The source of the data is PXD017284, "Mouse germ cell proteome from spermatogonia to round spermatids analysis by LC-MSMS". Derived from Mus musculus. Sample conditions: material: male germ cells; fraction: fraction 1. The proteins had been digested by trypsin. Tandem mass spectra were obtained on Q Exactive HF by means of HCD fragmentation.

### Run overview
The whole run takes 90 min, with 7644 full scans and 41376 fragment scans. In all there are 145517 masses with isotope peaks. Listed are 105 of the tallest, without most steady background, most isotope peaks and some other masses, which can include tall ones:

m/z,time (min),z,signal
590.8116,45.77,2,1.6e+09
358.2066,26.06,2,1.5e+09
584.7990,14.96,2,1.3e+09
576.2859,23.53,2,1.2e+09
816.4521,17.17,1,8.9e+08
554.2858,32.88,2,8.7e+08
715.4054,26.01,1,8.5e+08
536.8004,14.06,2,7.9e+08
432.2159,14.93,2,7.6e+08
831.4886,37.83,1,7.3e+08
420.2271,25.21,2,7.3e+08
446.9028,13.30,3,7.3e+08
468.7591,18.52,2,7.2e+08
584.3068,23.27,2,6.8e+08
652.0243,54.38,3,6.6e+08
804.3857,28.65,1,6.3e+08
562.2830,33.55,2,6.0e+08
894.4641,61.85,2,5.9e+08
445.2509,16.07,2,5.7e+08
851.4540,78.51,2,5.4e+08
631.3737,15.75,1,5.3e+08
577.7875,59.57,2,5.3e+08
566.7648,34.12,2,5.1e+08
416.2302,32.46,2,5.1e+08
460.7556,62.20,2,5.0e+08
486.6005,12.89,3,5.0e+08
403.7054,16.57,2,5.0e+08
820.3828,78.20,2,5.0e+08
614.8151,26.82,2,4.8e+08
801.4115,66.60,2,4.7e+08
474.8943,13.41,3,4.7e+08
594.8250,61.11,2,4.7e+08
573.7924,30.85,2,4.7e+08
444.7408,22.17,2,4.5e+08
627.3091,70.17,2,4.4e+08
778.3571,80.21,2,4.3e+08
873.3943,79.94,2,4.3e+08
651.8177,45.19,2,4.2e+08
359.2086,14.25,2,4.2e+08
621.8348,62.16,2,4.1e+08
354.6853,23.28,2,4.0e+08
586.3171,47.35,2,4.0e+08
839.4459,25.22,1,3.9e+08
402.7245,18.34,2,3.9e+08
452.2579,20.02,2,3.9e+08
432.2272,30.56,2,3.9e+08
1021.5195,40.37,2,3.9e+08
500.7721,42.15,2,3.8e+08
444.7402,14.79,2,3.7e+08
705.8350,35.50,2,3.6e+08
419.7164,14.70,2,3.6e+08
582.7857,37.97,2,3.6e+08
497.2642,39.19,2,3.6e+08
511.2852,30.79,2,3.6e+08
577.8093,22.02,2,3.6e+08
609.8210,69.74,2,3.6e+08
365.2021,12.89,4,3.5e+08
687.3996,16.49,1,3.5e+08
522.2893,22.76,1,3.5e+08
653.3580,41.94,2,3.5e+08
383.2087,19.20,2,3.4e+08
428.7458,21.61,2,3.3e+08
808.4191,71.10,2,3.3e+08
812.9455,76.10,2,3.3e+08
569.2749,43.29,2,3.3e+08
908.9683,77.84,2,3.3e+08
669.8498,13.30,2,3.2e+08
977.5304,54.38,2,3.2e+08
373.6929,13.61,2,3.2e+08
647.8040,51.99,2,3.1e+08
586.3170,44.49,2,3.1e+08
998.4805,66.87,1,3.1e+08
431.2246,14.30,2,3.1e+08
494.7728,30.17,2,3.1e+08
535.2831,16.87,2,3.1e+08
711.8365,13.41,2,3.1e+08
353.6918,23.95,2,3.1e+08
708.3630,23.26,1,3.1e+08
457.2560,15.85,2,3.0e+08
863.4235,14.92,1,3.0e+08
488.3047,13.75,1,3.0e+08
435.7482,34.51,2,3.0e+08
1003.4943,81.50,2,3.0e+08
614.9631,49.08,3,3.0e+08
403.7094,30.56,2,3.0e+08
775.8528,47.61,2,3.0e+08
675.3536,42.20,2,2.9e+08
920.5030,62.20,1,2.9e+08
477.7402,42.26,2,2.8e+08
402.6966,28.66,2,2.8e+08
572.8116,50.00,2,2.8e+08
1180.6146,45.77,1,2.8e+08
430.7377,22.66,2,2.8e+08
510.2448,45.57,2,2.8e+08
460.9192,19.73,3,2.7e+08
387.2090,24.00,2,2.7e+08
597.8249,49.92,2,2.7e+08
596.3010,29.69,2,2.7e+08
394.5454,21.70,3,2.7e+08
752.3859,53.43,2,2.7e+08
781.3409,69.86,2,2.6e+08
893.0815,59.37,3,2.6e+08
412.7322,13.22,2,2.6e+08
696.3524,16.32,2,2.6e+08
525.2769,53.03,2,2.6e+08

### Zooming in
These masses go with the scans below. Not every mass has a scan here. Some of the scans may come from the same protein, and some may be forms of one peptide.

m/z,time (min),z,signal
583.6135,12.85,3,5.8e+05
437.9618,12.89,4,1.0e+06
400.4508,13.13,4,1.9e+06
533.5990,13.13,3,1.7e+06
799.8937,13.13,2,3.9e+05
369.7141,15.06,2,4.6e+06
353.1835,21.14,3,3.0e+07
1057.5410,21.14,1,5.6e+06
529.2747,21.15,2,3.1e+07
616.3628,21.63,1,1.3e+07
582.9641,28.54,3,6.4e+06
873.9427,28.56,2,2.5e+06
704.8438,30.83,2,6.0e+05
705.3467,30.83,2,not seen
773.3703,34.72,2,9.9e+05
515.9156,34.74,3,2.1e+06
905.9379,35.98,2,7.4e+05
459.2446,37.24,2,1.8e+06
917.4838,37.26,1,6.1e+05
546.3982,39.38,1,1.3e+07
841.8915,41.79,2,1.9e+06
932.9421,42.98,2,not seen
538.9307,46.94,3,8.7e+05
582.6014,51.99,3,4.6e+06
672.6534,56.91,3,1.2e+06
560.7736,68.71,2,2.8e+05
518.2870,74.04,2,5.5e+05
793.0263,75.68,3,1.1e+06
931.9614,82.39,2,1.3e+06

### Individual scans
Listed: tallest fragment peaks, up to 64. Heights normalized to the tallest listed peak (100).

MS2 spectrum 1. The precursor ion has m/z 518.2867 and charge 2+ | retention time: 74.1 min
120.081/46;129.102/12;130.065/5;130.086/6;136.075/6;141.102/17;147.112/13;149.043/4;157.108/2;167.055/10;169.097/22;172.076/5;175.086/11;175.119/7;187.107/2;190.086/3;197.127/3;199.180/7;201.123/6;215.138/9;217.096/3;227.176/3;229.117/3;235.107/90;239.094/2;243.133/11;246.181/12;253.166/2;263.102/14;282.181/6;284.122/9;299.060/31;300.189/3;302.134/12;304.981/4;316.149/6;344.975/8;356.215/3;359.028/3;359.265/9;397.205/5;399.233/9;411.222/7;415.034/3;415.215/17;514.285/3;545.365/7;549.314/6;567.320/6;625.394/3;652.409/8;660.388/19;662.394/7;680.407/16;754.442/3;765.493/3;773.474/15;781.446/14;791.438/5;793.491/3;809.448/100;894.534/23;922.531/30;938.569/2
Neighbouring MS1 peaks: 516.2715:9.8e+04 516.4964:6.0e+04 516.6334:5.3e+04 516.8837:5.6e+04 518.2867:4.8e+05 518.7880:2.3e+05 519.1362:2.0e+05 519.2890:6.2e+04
Fragment annotation: {"147.112": "y1 +K", "246.181": "y2 +V", "359.265": "y3 +L", "545.365": "y5 +SV", "660.388": "y6 +D", "773.474": "y7 +I", "263.102": "b2 +DF", "129.102": "y1-H2O", "130.086": "y1-NH3", "235.107": "a2", "282.181": "int. SVL-H2O", "284.122": "int. DSV-H2O", "300.189": "int. SVL", "302.134": "int. DSV", "316.149": "int. IDS", "415.215": "int. IDSV", "120.081": "imm. F"}
Likeliest peptide: DFIDSVLVK (prob. 99%)

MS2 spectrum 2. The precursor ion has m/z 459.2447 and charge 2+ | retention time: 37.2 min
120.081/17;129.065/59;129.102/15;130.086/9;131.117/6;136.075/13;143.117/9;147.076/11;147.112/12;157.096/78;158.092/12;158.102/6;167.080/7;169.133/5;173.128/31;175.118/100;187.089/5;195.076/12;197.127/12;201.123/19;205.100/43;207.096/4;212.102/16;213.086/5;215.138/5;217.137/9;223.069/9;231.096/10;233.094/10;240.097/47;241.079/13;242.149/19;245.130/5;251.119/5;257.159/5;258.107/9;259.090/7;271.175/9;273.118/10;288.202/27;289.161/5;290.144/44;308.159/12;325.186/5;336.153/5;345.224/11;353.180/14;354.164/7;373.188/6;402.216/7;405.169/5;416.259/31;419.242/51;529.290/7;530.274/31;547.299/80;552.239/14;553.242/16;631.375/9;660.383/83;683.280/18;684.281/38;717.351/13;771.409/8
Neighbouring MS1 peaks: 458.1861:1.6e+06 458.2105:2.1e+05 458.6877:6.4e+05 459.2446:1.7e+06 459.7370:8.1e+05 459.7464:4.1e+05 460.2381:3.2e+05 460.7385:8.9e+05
Fragment annotation: {"175.118": "y1 +R", "288.202": "y2 +L", "419.242": "y3 +M", "547.299": "y4 +Q", "660.383": "y5 +L", "258.107": "b2 +EQ", "158.092": "y1-NH3", "271.175": "y2-NH3", "402.216": "y3-NH3", "529.290": "y4-H2O", "530.274": "y4-NH3", "771.409": "y6-NH3", "240.097": "b2-H2O", "241.079": "b2-NH3", "353.180": "b3-H2O", "354.164": "b3-NH3", "217.137": "int. ML-CO", "242.149": "int. QL", "245.130": "int. ML", "373.188": "int. LQM"}
Likeliest peptide: EQLQMLR (prob. 99%)

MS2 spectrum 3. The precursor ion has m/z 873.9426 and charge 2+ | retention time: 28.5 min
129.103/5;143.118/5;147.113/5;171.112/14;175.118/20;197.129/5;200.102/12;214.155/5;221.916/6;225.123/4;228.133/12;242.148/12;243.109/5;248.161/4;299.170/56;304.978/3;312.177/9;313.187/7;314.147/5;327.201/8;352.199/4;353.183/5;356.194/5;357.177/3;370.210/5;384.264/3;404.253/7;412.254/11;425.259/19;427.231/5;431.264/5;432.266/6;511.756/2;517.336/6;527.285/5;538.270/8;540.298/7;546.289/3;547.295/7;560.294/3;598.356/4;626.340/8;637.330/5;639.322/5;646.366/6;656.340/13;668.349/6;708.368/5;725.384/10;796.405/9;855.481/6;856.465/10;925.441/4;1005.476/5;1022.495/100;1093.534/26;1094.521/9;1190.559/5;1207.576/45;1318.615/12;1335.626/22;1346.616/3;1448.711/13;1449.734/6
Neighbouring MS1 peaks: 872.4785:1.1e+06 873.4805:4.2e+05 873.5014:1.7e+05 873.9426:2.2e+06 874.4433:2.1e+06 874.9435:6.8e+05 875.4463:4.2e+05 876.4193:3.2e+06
Fragment annotation: {"175.118": "y1 +R", "312.177": "y2 +H", "425.259": "y3 +L", "668.349": "y5 +QD", "796.405": "y6 +Q", "925.441": "y7 +E", "1022.495": "y8 +P", "511.756": "y8++", "1093.534": "y9 +A", "1207.576": "y10 +N", "1335.626": "y11 +Q", "1448.711": "y12 +L", "171.112": "b2 +VA", "299.170": "b3 +Q", "412.254": "b4 +L", "725.384": "b7 +QNA", "1005.476": "y8-NH3", "538.270": "y9-H2O++", "1318.615": "y11-NH3", "637.330": "b6-NH3", "708.368": "b7-NH3", "1190.559": "b11-NH3", "143.118": "a2", "200.102": "int. AQ", "214.155": "int. QL-CO", "242.148": "int. QL", "243.109": "int. QN", "313.187": "int. AQL", "314.147": "int. QNA", "356.194": "int. LQN", "357.177": "int. QDL", "427.231": "int. LQNA"}
Likeliest peptide: VAQLQNAPEQQDLHR (prob. 99%)

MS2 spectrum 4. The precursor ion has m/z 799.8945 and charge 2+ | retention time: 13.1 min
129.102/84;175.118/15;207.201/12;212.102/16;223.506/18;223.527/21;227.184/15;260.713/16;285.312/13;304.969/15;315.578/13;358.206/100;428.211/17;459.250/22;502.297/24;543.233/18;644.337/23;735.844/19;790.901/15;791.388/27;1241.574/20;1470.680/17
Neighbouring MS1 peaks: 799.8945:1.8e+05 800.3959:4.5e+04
Fragment annotation: {"358.206": "y3 +PNK", "459.250": "y4 +T", "644.337": "y6 +GQ", "1470.680": "y13", "735.844": "y13++", "428.211": "b4", "543.233": "b5 +D", "1241.574": "b11", "129.102": "y1-H2O", "790.901": "precursor-H2O++", "791.388": "precursor-NH3++", "212.102": "int. PN"}
Likeliest peptide: KPSDDKHFGQTPNK (prob. 90%)

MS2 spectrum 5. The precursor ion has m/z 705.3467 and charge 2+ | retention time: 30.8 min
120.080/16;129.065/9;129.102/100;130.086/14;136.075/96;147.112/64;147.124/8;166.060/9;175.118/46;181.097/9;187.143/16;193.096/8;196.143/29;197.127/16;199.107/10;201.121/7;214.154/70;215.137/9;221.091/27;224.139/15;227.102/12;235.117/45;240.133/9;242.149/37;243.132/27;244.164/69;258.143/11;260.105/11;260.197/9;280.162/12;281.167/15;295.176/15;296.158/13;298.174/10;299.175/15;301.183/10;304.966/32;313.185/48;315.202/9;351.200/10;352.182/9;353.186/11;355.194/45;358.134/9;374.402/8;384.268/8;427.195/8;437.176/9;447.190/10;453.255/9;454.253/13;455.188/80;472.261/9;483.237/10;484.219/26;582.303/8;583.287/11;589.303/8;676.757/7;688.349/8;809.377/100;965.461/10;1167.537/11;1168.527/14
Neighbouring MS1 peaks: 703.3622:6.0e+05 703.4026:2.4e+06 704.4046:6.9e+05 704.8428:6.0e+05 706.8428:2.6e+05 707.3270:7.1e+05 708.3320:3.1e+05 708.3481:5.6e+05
Fragment annotation: {"358.134": "y3 +HSD", "455.188": "y4 +P", "583.287": "y5 +K", "809.377": "y7 +PE", "965.461": "y9 +GV", "483.237": "y9++", "1167.537": "y11 +AM", "242.149": "b2 +QL", "313.185": "b3 +A", "437.176": "y4-H2O", "224.139": "b2-H2O", "295.176": "b3-H2O", "296.158": "b3-NH3", "427.195": "b4-NH3", "484.219": "b5-NH3", "582.303": "b6-H2O", "214.154": "a2", "260.105": "int. AMG", "355.194": "int. PEK", "589.303": "int. PEKPH"}
Likeliest peptide: QLAMGVPEKPHSD picked at isotope +1 (prob. 99%)

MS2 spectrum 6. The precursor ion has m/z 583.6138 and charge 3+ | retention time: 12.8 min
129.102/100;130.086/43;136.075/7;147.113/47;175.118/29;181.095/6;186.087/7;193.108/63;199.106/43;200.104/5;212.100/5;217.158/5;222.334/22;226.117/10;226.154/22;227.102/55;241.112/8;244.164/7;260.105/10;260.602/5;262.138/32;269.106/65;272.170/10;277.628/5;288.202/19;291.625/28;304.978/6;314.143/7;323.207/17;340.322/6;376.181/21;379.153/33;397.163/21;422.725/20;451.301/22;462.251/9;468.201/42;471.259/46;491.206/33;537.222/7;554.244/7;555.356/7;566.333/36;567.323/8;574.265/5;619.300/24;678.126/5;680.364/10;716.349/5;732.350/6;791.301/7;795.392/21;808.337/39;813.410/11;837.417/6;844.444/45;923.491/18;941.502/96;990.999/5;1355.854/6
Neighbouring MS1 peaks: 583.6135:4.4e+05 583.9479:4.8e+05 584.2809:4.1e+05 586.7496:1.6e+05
Fragment annotation: {"147.113": "y1 +K", "262.138": "y2 +D", "376.181": "y3 +N", "491.206": "y4 +N[Deamidated]", "619.300": "y5 +K", "844.444": "y7 +PK", "422.725": "y7++", "941.502": "y8 +P", "471.259": "y8++", "269.106": "b2 +HM", "397.163": "b3 +Q", "468.201": "b4 +A", "291.625": "b5++ +N", "808.337": "b7 +PE", "129.102": "y1-H2O", "130.086": "y1-NH3", "923.491": "y8-H2O", "462.251": "y8-H2O++", "732.350": "y13-NH3++", "379.153": "b3-H2O", "791.301": "b7-NH3", "241.112": "a2", "186.087": "int. AN", "199.106": "int. PE-CO", "200.104": "int. QA", "226.154": "int. PK", "227.102": "int. PE", "260.105": "int. MQ", "314.143": "int. QAN", "323.207": "int. PPK", "451.301": "int. PPKK"}
Likeliest peptide: HMQANPEPPKKN[Deamidated]NDK (prob. 95%)

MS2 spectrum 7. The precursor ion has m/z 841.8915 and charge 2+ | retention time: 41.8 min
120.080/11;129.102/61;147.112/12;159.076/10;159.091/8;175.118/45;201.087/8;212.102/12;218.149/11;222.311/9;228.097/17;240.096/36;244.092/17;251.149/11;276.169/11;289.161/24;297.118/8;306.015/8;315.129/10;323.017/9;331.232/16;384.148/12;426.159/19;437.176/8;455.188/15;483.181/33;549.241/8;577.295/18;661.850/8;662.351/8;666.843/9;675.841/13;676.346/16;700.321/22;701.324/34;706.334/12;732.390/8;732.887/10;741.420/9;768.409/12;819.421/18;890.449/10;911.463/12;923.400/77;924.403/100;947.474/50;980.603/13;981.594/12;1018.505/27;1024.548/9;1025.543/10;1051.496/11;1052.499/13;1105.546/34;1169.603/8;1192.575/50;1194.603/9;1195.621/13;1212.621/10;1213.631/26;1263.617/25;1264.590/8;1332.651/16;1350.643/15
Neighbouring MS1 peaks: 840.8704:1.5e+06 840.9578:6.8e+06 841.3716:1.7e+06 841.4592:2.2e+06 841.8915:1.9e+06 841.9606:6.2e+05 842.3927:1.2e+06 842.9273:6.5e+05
Fragment annotation: {"175.118": "y1 +R", "577.295": "y5", "706.334": "y6 +E", "819.421": "y7 +L", "890.449": "y8 +A", "947.474": "y9 +G", "1018.505": "y10 +A", "1105.546": "y11 +S", "1192.575": "y12 +S", "1263.617": "y13 +A", "1350.643": "y14 +S", "159.076": "b2 +AS", "1332.651": "y14-H2O", "228.097": "b3-H2O", "315.129": "b4-H2O"}
Likeliest peptide: ASSSSASSAGALESSLDR (prob. 99%)

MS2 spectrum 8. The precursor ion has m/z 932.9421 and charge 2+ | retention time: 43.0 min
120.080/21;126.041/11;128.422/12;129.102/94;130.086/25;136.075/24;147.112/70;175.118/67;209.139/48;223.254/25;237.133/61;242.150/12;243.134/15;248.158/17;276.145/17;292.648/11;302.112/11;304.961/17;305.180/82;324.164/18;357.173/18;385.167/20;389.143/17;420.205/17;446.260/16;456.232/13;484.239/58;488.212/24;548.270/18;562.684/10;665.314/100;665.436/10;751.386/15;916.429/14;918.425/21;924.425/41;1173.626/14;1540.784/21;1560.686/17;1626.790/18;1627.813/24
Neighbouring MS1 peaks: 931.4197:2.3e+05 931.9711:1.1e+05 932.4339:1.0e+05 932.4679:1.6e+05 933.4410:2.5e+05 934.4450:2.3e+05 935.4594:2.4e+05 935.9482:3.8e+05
Fragment annotation: {"147.112": "y1 +K", "248.158": "y2 +T", "305.180": "y3 +G", "420.205": "y4 +D", "548.270": "y5 +Q", "1560.686": "b13", "129.102": "y1-H2O", "130.086": "y1-NH3", "924.425": "precursor-NH3++", "357.173": "int. LQD", "120.080": "imm. F"}
Likeliest peptide: QEREPVGTC[Carbamidomethyl]FLQDGTK (prob. 90%)

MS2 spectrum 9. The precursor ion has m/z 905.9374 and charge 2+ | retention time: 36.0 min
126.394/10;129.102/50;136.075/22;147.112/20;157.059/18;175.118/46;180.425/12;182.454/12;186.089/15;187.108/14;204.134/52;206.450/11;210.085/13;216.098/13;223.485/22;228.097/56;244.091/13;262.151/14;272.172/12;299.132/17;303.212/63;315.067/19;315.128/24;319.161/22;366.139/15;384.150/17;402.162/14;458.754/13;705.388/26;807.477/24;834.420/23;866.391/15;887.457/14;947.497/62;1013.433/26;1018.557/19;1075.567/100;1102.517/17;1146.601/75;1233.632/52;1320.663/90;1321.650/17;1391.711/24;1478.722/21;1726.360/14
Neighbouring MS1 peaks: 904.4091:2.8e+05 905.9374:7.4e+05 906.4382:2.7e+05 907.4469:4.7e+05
Relative to scan 7, this peptide measures about 128.09 Da heavier. Shifted by that mass: scan 7's y1 to 303.212 (y2 here), y5 to 705.388 (y6 here), y6 to 834.420 (y7 here), y7 to 947.497 (y8 here), y8 to 1018.557 (y9 here).
Fragment annotation: {"147.112": "y1 +K", "303.212": "y2 +R", "705.388": "y6", "834.420": "y7 +E", "947.497": "y8 +L", "1018.557": "y9 +A", "1075.567": "y10 +G", "1146.601": "y11 +A", "1233.632": "y12 +S", "1320.663": "y13 +S", "1391.711": "y14 +A", "1478.722": "y15 +S", "129.102": "y1-H2O", "228.097": "b3-H2O", "315.128": "b4-H2O", "402.162": "b5-H2O", "216.098": "int. SAG"}
Likeliest peptide: ASSSSASSAGALESSLDRK (prob. 99%)

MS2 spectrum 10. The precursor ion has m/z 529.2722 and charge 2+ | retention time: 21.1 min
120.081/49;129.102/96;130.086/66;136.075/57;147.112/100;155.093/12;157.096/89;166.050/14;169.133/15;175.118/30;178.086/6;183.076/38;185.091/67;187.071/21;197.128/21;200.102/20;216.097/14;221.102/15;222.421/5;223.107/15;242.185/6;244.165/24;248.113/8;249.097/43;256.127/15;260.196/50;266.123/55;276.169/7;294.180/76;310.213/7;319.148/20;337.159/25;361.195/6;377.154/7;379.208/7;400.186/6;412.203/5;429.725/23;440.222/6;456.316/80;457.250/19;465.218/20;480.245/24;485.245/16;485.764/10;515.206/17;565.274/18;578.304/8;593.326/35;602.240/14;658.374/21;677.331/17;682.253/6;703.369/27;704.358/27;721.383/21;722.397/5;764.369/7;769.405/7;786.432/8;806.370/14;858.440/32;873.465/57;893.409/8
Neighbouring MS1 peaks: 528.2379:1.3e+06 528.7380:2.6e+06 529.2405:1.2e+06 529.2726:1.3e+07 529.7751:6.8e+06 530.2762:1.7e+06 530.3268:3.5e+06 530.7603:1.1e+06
Fragment annotation: {"147.112": "y1 +K", "294.180": "y2 +F", "480.245": "y4 +GE", "593.326": "y5 +L", "721.383": "y6 +Q", "361.195": "y6++", "858.440": "y7 +H", "429.725": "y7++", "200.102": "b2 +AQ", "337.159": "b3 +H", "465.218": "b4 +Q", "578.304": "b5 +L", "764.369": "b7 +GE", "129.102": "y1-H2O", "130.086": "y1-NH3", "276.169": "y2-H2O", "703.369": "y6-H2O", "704.358": "y6-NH3", "485.245": "y8-NH3++", "183.076": "b2-NH3", "319.148": "b3-H2O", "379.208": "int. HQL", "120.081": "imm. F"}
Likeliest peptide: AQHQLGEFK (prob. 99%)
Probably co-isolated: YSEGYPGQR/2 at m/z 528.74, with y1 175.118, y4 457.250, y6 677.331, y7 806.370, y8 893.409

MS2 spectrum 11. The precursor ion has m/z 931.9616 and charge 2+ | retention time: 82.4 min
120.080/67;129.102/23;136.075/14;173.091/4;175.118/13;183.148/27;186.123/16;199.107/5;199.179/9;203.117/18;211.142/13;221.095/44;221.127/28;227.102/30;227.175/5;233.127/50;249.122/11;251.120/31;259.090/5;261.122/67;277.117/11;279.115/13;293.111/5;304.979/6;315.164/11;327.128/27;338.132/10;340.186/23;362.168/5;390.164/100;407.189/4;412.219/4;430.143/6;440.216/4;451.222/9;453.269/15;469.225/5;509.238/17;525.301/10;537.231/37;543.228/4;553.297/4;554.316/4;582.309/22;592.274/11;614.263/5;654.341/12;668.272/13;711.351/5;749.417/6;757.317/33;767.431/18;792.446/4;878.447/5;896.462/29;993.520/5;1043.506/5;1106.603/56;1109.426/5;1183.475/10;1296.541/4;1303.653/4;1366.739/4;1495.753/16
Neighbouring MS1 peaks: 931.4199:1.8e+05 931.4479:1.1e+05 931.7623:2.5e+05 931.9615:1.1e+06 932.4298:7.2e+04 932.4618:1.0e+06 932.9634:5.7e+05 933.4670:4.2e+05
Fragment annotation: {"221.095": "y2 +MA", "757.317": "y6", "186.123": "b2 +GK", "315.164": "b3 +E", "412.219": "b4 +P", "654.341": "b6 +EL", "767.431": "b7 +L", "896.462": "b8 +E", "993.520": "b9 +P", "1106.603": "b10 +I", "1495.753": "b13 +PYE", "749.417": "b7-H2O", "878.447": "b8-H2O", "340.186": "int. PEL", "390.164": "int. PYE", "453.269": "int. PELL", "469.225": "int. EPEL", "537.231": "int. PYEF", "582.309": "int. PELLE", "668.272": "int. PYEFM", "120.080": "imm. F", "136.075": "imm. Y"}
Likeliest peptide: GKEPELLEPIPYEFMA (prob. 98%)

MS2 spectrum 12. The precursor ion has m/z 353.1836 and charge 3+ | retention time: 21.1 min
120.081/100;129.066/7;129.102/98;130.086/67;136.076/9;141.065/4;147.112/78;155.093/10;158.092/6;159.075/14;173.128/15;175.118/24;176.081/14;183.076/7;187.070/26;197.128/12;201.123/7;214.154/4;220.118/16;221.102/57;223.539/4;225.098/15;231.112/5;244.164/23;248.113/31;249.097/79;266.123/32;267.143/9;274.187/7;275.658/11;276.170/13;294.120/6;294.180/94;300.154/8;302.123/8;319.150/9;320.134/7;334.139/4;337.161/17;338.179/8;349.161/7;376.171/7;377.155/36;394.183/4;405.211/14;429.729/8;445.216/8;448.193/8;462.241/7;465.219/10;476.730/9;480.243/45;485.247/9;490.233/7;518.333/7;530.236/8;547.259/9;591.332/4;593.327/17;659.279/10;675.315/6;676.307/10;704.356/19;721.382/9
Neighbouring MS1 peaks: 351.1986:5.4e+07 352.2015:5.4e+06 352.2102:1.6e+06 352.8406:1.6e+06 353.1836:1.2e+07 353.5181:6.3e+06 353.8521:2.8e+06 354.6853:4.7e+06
Same neutral mass as scan 10, in a different charge state and at about the same time. The peaks in common include that scan's b3, b4, y1, y2, y4, y5, y6 and y7++.
Fragment annotation: {"147.112": "y1 +K", "294.180": "y2 +F", "480.243": "y4 +GE", "593.327": "y5 +L", "721.382": "y6 +Q", "429.729": "y7++ +H", "337.161": "b3 +AQH", "465.219": "b4 +Q", "129.102": "y1-H2O", "130.086": "y1-NH3", "276.170": "y2-H2O", "405.211": "y3-H2O", "704.356": "y6-NH3", "183.076": "b2-NH3", "319.150": "b3-H2O", "320.134": "b3-NH3", "448.193": "b4-NH3", "159.075": "int. GE-CO", "187.070": "int. GE", "266.123": "int. QH", "300.154": "int. LGE", "334.139": "int. GEF", "394.183": "int. QHQ", "120.081": "imm. F"}
Likeliest peptide: AQHQLGEFK (prob. 99%)

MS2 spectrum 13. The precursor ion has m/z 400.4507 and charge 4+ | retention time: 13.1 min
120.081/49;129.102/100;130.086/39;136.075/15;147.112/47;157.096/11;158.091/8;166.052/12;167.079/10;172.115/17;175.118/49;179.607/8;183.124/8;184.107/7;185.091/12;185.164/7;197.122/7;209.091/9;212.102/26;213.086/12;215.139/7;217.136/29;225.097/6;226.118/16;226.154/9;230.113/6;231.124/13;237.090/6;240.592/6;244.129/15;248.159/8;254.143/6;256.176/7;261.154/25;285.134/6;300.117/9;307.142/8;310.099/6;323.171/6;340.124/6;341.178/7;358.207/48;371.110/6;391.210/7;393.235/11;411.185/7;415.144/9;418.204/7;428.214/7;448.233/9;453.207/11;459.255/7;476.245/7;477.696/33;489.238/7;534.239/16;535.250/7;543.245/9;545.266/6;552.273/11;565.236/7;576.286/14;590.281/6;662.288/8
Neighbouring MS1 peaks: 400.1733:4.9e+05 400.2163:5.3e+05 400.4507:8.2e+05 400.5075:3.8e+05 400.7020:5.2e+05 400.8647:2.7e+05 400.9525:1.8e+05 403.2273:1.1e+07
The same neutral mass as scan 4, in a different charge state and at about the same time. The peaks in common include that scan's b4, b5, y3 and y4.
Fragment annotation: {"147.112": "y1 +K", "261.154": "y2 +N", "358.207": "y3 +P", "179.607": "y3++", "459.255": "y4 +T", "226.154": "b2 +KP", "157.096": "b3++ +S", "428.214": "b4 +D", "543.245": "b5 +D", "129.102": "y1-H2O", "130.086": "y1-NH3", "244.129": "y2-NH3", "341.178": "y3-NH3", "411.185": "b4-NH3", "300.117": "int. PSD", "415.144": "int. PSDD", "120.081": "imm. F"}
Likeliest peptide: KPSDDKHFGQTPNK (prob. 99%)

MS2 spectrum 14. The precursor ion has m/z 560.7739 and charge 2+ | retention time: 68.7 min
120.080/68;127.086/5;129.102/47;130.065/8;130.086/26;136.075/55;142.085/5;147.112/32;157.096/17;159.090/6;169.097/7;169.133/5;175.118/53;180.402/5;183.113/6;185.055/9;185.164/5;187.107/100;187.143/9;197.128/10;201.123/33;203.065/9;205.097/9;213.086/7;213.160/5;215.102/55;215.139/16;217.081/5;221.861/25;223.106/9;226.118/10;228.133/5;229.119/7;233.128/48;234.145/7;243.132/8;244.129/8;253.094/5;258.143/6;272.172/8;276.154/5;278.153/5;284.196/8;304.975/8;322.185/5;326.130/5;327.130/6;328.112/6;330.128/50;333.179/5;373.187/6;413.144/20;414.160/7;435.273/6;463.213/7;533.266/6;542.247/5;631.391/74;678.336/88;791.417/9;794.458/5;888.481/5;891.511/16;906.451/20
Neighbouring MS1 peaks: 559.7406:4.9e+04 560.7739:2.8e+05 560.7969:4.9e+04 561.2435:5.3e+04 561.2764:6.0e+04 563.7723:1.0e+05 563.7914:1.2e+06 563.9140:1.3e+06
Fragment annotation: {"175.118": "y1 +R", "678.336": "y5", "791.417": "y6 +I", "906.451": "y7 +D", "215.102": "b2 +DV", "330.128": "b3 +D", "187.107": "a2", "373.187": "int. PQF", "120.080": "imm. F"}
Likeliest peptide: DVDIPQFMR (prob. 95%)

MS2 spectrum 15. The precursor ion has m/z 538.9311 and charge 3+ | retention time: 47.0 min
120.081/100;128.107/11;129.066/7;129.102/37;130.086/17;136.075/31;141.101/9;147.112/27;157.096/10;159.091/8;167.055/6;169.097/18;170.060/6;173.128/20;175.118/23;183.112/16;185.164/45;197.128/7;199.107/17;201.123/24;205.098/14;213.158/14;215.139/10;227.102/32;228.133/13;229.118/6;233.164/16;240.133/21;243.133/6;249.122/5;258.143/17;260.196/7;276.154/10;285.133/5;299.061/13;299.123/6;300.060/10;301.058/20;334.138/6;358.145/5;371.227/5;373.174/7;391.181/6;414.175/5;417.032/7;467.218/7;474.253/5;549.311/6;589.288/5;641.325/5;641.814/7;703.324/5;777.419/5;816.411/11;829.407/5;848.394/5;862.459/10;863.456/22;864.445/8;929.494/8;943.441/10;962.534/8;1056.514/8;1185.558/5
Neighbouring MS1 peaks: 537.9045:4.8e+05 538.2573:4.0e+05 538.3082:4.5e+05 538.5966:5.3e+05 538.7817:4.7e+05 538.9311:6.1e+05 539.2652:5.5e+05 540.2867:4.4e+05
Fragment annotation: {"147.112": "y1 +K", "276.154": "y2 +E", "391.181": "y3 +D", "258.143": "b3 +GSI", "129.102": "y1-H2O", "130.086": "y1-NH3", "373.174": "y3-H2O", "240.133": "b3-H2O"}
Likeliest peptide: GSISSMSSVSSVLDEK picked at isotope +2 (prob. 65%)

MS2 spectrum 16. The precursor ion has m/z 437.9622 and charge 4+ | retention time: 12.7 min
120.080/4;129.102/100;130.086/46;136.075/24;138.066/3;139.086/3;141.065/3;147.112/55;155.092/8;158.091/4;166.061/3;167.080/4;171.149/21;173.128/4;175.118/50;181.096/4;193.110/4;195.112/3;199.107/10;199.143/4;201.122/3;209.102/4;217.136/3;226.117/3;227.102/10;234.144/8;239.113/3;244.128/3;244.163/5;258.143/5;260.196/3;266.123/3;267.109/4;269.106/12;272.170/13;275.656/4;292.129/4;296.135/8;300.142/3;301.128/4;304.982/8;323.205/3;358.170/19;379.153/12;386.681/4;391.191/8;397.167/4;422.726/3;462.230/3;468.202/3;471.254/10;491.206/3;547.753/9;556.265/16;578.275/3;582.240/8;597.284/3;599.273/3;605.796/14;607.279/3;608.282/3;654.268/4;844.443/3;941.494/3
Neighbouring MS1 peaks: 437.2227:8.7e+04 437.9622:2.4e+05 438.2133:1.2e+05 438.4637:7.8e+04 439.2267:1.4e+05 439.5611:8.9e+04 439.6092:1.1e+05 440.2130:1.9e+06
The same neutral mass as scan 6, at another charge and at about the same time. Recurring here: that scan's b3, b4, y1, y4, y7, y7++, y8 and y8++.
Fragment annotation: {"147.112": "y1 +K", "491.206": "y4 +N[Deamidated]ND", "844.443": "y7 +PKK", "422.726": "y7++", "941.494": "y8 +P", "471.254": "y8++", "269.106": "b2 +HM", "397.167": "b3 +Q", "468.202": "b4 +A", "582.240": "b5 +N", "129.102": "y1-H2O", "130.086": "y1-NH3", "244.128": "y2-H2O", "358.170": "y3-H2O", "379.153": "b3-H2O", "323.205": "int. PPK"}
Likeliest peptide: HMQANPEPPKKN[Deamidated]NDK (prob. 70%) / HMQANPEPPKKNN[Deamidated]DK (prob. 25%)
The fragments leave the site open.

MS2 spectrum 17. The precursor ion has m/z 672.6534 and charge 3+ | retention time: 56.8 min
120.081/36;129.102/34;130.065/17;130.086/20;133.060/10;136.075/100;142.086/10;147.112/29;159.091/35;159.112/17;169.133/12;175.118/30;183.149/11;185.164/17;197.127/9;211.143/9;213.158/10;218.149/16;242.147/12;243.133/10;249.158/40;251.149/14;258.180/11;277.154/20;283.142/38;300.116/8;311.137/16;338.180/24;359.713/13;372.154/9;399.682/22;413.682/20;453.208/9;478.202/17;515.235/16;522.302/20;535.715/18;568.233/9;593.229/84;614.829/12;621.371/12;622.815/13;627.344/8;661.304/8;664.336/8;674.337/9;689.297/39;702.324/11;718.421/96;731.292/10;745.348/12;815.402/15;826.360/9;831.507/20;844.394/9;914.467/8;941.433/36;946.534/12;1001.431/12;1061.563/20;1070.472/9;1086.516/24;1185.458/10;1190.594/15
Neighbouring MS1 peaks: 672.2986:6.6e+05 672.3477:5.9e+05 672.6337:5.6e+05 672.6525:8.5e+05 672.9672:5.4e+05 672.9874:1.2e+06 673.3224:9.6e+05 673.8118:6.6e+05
Fragment annotation: {"175.118": "y1 +R", "522.302": "y4 +YLA", "621.371": "y5 +V", "718.421": "y6 +P", "359.713": "y6++", "831.507": "y7 +L", "946.534": "y8 +D", "1061.563": "y9 +D", "1190.594": "y10 +E", "664.336": "y11++ +H", "515.235": "b4", "689.297": "b6 +SS", "826.360": "b7 +H", "413.682": "b7++", "478.202": "b8++ +E", "535.715": "b9++ +D", "1185.458": "b10 +D", "593.229": "b10++", "661.304": "a6", "169.133": "int. PV-CO", "183.149": "int. LP-CO", "197.127": "int. PV", "211.143": "int. LP", "249.158": "int. YL-CO", "277.154": "int. YL", "136.075": "imm. Y", "159.091": "imm. W"}
Likeliest peptide: RGWDSSHEDDLPVYLAR (prob. 99%)

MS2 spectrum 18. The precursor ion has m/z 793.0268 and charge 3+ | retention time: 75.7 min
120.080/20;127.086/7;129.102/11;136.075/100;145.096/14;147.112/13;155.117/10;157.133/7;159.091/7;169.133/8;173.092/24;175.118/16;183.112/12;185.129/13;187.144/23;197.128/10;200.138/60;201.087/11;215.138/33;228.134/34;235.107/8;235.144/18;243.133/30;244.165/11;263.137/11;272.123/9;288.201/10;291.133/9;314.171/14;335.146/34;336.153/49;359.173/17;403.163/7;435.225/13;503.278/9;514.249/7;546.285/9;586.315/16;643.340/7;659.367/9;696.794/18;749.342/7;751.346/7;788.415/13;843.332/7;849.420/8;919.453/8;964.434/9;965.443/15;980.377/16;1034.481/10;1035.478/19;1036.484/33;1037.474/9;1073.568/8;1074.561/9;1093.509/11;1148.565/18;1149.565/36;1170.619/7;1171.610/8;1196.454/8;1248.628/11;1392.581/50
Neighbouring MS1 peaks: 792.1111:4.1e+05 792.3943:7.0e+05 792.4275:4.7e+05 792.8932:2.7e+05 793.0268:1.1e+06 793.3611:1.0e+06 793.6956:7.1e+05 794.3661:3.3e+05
Fragment annotation: {"175.118": "y1 +R", "335.146": "y2 +C[Carbamidomethyl]", "843.332": "y6", "980.377": "y7 +H", "1196.454": "y9 +TD", "1392.581": "y11 +PV", "696.794": "y11++", "228.134": "b2 +NL", "359.173": "b3 +M", "200.138": "a2", "272.123": "int. AEA", "314.171": "int. EAL", "403.163": "int. MAEA", "136.075": "imm. Y"}
Likeliest peptide: NLMAEALEIPVTDHTYEDC[Carbamidomethyl]R (prob. 90%)

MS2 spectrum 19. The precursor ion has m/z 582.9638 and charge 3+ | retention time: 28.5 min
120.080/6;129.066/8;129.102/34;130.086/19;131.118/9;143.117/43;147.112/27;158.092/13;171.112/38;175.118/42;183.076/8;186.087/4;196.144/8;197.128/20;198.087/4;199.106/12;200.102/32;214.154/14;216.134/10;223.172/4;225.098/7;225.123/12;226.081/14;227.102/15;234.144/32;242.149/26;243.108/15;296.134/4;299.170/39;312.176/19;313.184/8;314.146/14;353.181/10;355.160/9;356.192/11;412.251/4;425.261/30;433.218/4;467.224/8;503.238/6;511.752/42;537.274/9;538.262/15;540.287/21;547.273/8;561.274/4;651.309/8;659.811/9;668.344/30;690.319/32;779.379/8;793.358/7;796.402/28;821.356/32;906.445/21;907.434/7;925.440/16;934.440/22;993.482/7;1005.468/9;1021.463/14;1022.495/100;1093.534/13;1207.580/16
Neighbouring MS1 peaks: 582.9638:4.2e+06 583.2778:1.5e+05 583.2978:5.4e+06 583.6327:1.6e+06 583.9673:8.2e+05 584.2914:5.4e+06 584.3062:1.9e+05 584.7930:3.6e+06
The same neutral mass as scan 3, in a different charge state and at about the same time. Shared peaks include scan 3's y3, y5, y6, y7, y8, y8++, y9 and y10.
Fragment annotation: {"175.118": "y1 +R", "312.176": "y2 +H", "425.261": "y3 +L", "540.287": "y4 +D", "668.344": "y5 +Q", "796.402": "y6 +Q", "925.440": "y7 +E", "1022.495": "y8 +P", "511.752": "y8++", "1093.534": "y9 +A", "547.273": "y9++", "1207.580": "y10 +N", "171.112": "b2 +VA", "299.170": "b3 +Q", "412.251": "b4 +L", "158.092": "y1-NH3", "779.379": "y6-NH3", "907.434": "y7-H2O", "1005.468": "y8-NH3", "503.238": "y8-NH3++", "538.262": "y9-H2O++", "659.811": "y11-NH3++", "143.117": "a2", "186.087": "int. NA", "199.106": "int. PE-CO", "200.102": "int. AQ", "214.154": "int. QL-CO", "227.102": "int. PE", "242.149": "int. QL", "243.108": "int. QN", "313.184": "int. AQL", "314.146": "int. QNA", "355.160": "int. PEQ", "356.192": "int. LQN"}
Likeliest peptide: VAQLQNAPEQQDLHR (prob. 99%)

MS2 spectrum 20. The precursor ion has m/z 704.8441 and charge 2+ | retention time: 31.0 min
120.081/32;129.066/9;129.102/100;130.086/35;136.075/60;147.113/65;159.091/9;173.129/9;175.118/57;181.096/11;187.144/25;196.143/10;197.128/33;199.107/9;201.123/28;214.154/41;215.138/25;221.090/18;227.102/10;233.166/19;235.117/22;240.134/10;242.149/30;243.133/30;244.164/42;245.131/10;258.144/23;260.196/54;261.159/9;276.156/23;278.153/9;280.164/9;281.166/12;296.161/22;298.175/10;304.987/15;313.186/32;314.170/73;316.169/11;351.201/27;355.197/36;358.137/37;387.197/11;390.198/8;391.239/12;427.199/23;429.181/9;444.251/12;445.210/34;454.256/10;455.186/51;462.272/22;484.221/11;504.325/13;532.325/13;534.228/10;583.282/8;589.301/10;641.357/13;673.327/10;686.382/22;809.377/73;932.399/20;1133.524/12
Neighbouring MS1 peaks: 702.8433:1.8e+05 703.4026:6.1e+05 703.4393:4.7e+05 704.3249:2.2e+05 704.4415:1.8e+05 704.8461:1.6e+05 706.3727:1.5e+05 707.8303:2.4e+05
Fragment annotation: {"358.137": "y3 +HSD", "455.186": "y4 +P", "583.282": "y5 +K", "809.377": "y7 +PE", "242.149": "b2 +QL", "313.186": "b3 +A", "296.161": "b3-NH3", "427.199": "b4-NH3", "484.221": "b5-NH3", "214.154": "a2", "316.169": "int. LAM", "355.197": "int. PEK"}
Likeliest peptide: QLAMGVPEKPHSD (prob. 99%)

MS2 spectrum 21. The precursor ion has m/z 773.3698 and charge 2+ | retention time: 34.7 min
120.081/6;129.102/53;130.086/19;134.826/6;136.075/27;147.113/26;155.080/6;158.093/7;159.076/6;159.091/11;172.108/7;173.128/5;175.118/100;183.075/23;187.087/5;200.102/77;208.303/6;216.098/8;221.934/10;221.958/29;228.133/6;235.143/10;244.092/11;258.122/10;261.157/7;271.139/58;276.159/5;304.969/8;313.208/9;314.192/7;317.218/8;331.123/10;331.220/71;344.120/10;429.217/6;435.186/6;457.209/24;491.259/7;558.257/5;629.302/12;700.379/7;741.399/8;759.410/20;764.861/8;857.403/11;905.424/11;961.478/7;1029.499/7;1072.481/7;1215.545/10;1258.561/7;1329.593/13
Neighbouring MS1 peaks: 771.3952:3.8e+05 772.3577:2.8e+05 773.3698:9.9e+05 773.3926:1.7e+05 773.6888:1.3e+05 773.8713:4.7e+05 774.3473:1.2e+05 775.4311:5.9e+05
Fragment annotation: {"175.118": "y1 +R", "331.220": "y2 +R", "759.410": "y6", "200.102": "b2 +AQ", "271.139": "b3 +A", "158.093": "y1-NH3", "313.208": "y2-H2O", "314.192": "y2-NH3", "429.217": "y3-NH3", "558.257": "y4-NH3", "629.302": "y5-NH3", "741.399": "y6-H2O", "857.403": "y7-NH3", "1258.561": "y10-NH3", "183.075": "b2-NH3", "172.108": "a2", "764.861": "precursor-NH3++", "216.098": "int. SQ", "244.092": "int. QD", "258.122": "int. AW", "331.123": "int. SQD", "159.091": "imm. W"}
Likeliest peptide: AQAWSQDIAEDRR (prob. 90%)

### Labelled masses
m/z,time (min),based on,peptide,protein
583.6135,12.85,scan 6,HMQANPEPPKKN[Deamidated]NDK,Rsu1
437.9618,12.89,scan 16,HMQANPEPPKKN[Deamidated]NDK (site uncertain),Rsu1
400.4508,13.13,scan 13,KPSDDKHFGQTPNK,Rprd2
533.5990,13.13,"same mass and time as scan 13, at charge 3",KPSDDKHFGQTPNK,Rprd2
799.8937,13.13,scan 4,KPSDDKHFGQTPNK,Rprd2
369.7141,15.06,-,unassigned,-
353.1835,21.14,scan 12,AQHQLGEFK,Nup93
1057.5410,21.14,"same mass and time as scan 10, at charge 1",AQHQLGEFK,Nup93
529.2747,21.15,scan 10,AQHQLGEFK,Nup93
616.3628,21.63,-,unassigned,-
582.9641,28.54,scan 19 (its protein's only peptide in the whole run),VAQLQNAPEQQDLHR,Tex19.2 (rests on one peptide)
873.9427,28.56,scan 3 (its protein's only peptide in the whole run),VAQLQNAPEQQDLHR,Tex19.2 (rests on one peptide)
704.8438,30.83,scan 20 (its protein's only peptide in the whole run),QLAMGVPEKPHSD,Insig1 (rests on one peptide)
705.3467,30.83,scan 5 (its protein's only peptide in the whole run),QLAMGVPEKPHSD picked at isotope +1,Insig1 (rests on one peptide)
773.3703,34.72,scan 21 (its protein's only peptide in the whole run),AQAWSQDIAEDRR,Cul7 (rests on one peptide)
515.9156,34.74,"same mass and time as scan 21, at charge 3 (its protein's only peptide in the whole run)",AQAWSQDIAEDRR,Cul7 (rests on one peptide)
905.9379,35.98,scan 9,ASSSSASSAGALESSLDRK,Rprd2
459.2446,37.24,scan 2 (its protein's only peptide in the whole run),EQLQMLR,Rbsn (rests on one peptide)
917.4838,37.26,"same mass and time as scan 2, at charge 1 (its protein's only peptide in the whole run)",EQLQMLR,Rbsn (rests on one peptide)
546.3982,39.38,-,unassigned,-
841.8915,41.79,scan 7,ASSSSASSAGALESSLDR,Rprd2
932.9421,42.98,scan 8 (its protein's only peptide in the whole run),QEREPVGTC[Carbamidomethyl]FLQDGTK,Itgav (rests on one peptide)
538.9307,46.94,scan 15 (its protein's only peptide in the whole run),GSISSMSSVSSVLDEK picked at isotope +2 (uncertain),"Rbsn, if the peptide is right (rests on one peptide)"
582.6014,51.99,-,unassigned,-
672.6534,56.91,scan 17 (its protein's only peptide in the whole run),RGWDSSHEDDLPVYLAR,Dpysl3 (rests on one peptide)
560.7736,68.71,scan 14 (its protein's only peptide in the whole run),DVDIPQFMR,Topors (rests on one peptide)
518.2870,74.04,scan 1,DFIDSVLVK,Tom1l2
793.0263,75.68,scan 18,NLMAEALEIPVTDHTYEDC[Carbamidomethyl]R,Lpcat2
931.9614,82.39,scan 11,GKEPELLEPIPYEFMA,Rpl21

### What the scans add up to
- Scans 4, 7, 9 and 13: 3 peptides of Regulation of nuclear pre-mRNA domain-containing protein 2 (Rprd2, Q6NXI6). These scans cover residues 12-30 and 1038-1051 of its 1469 residues.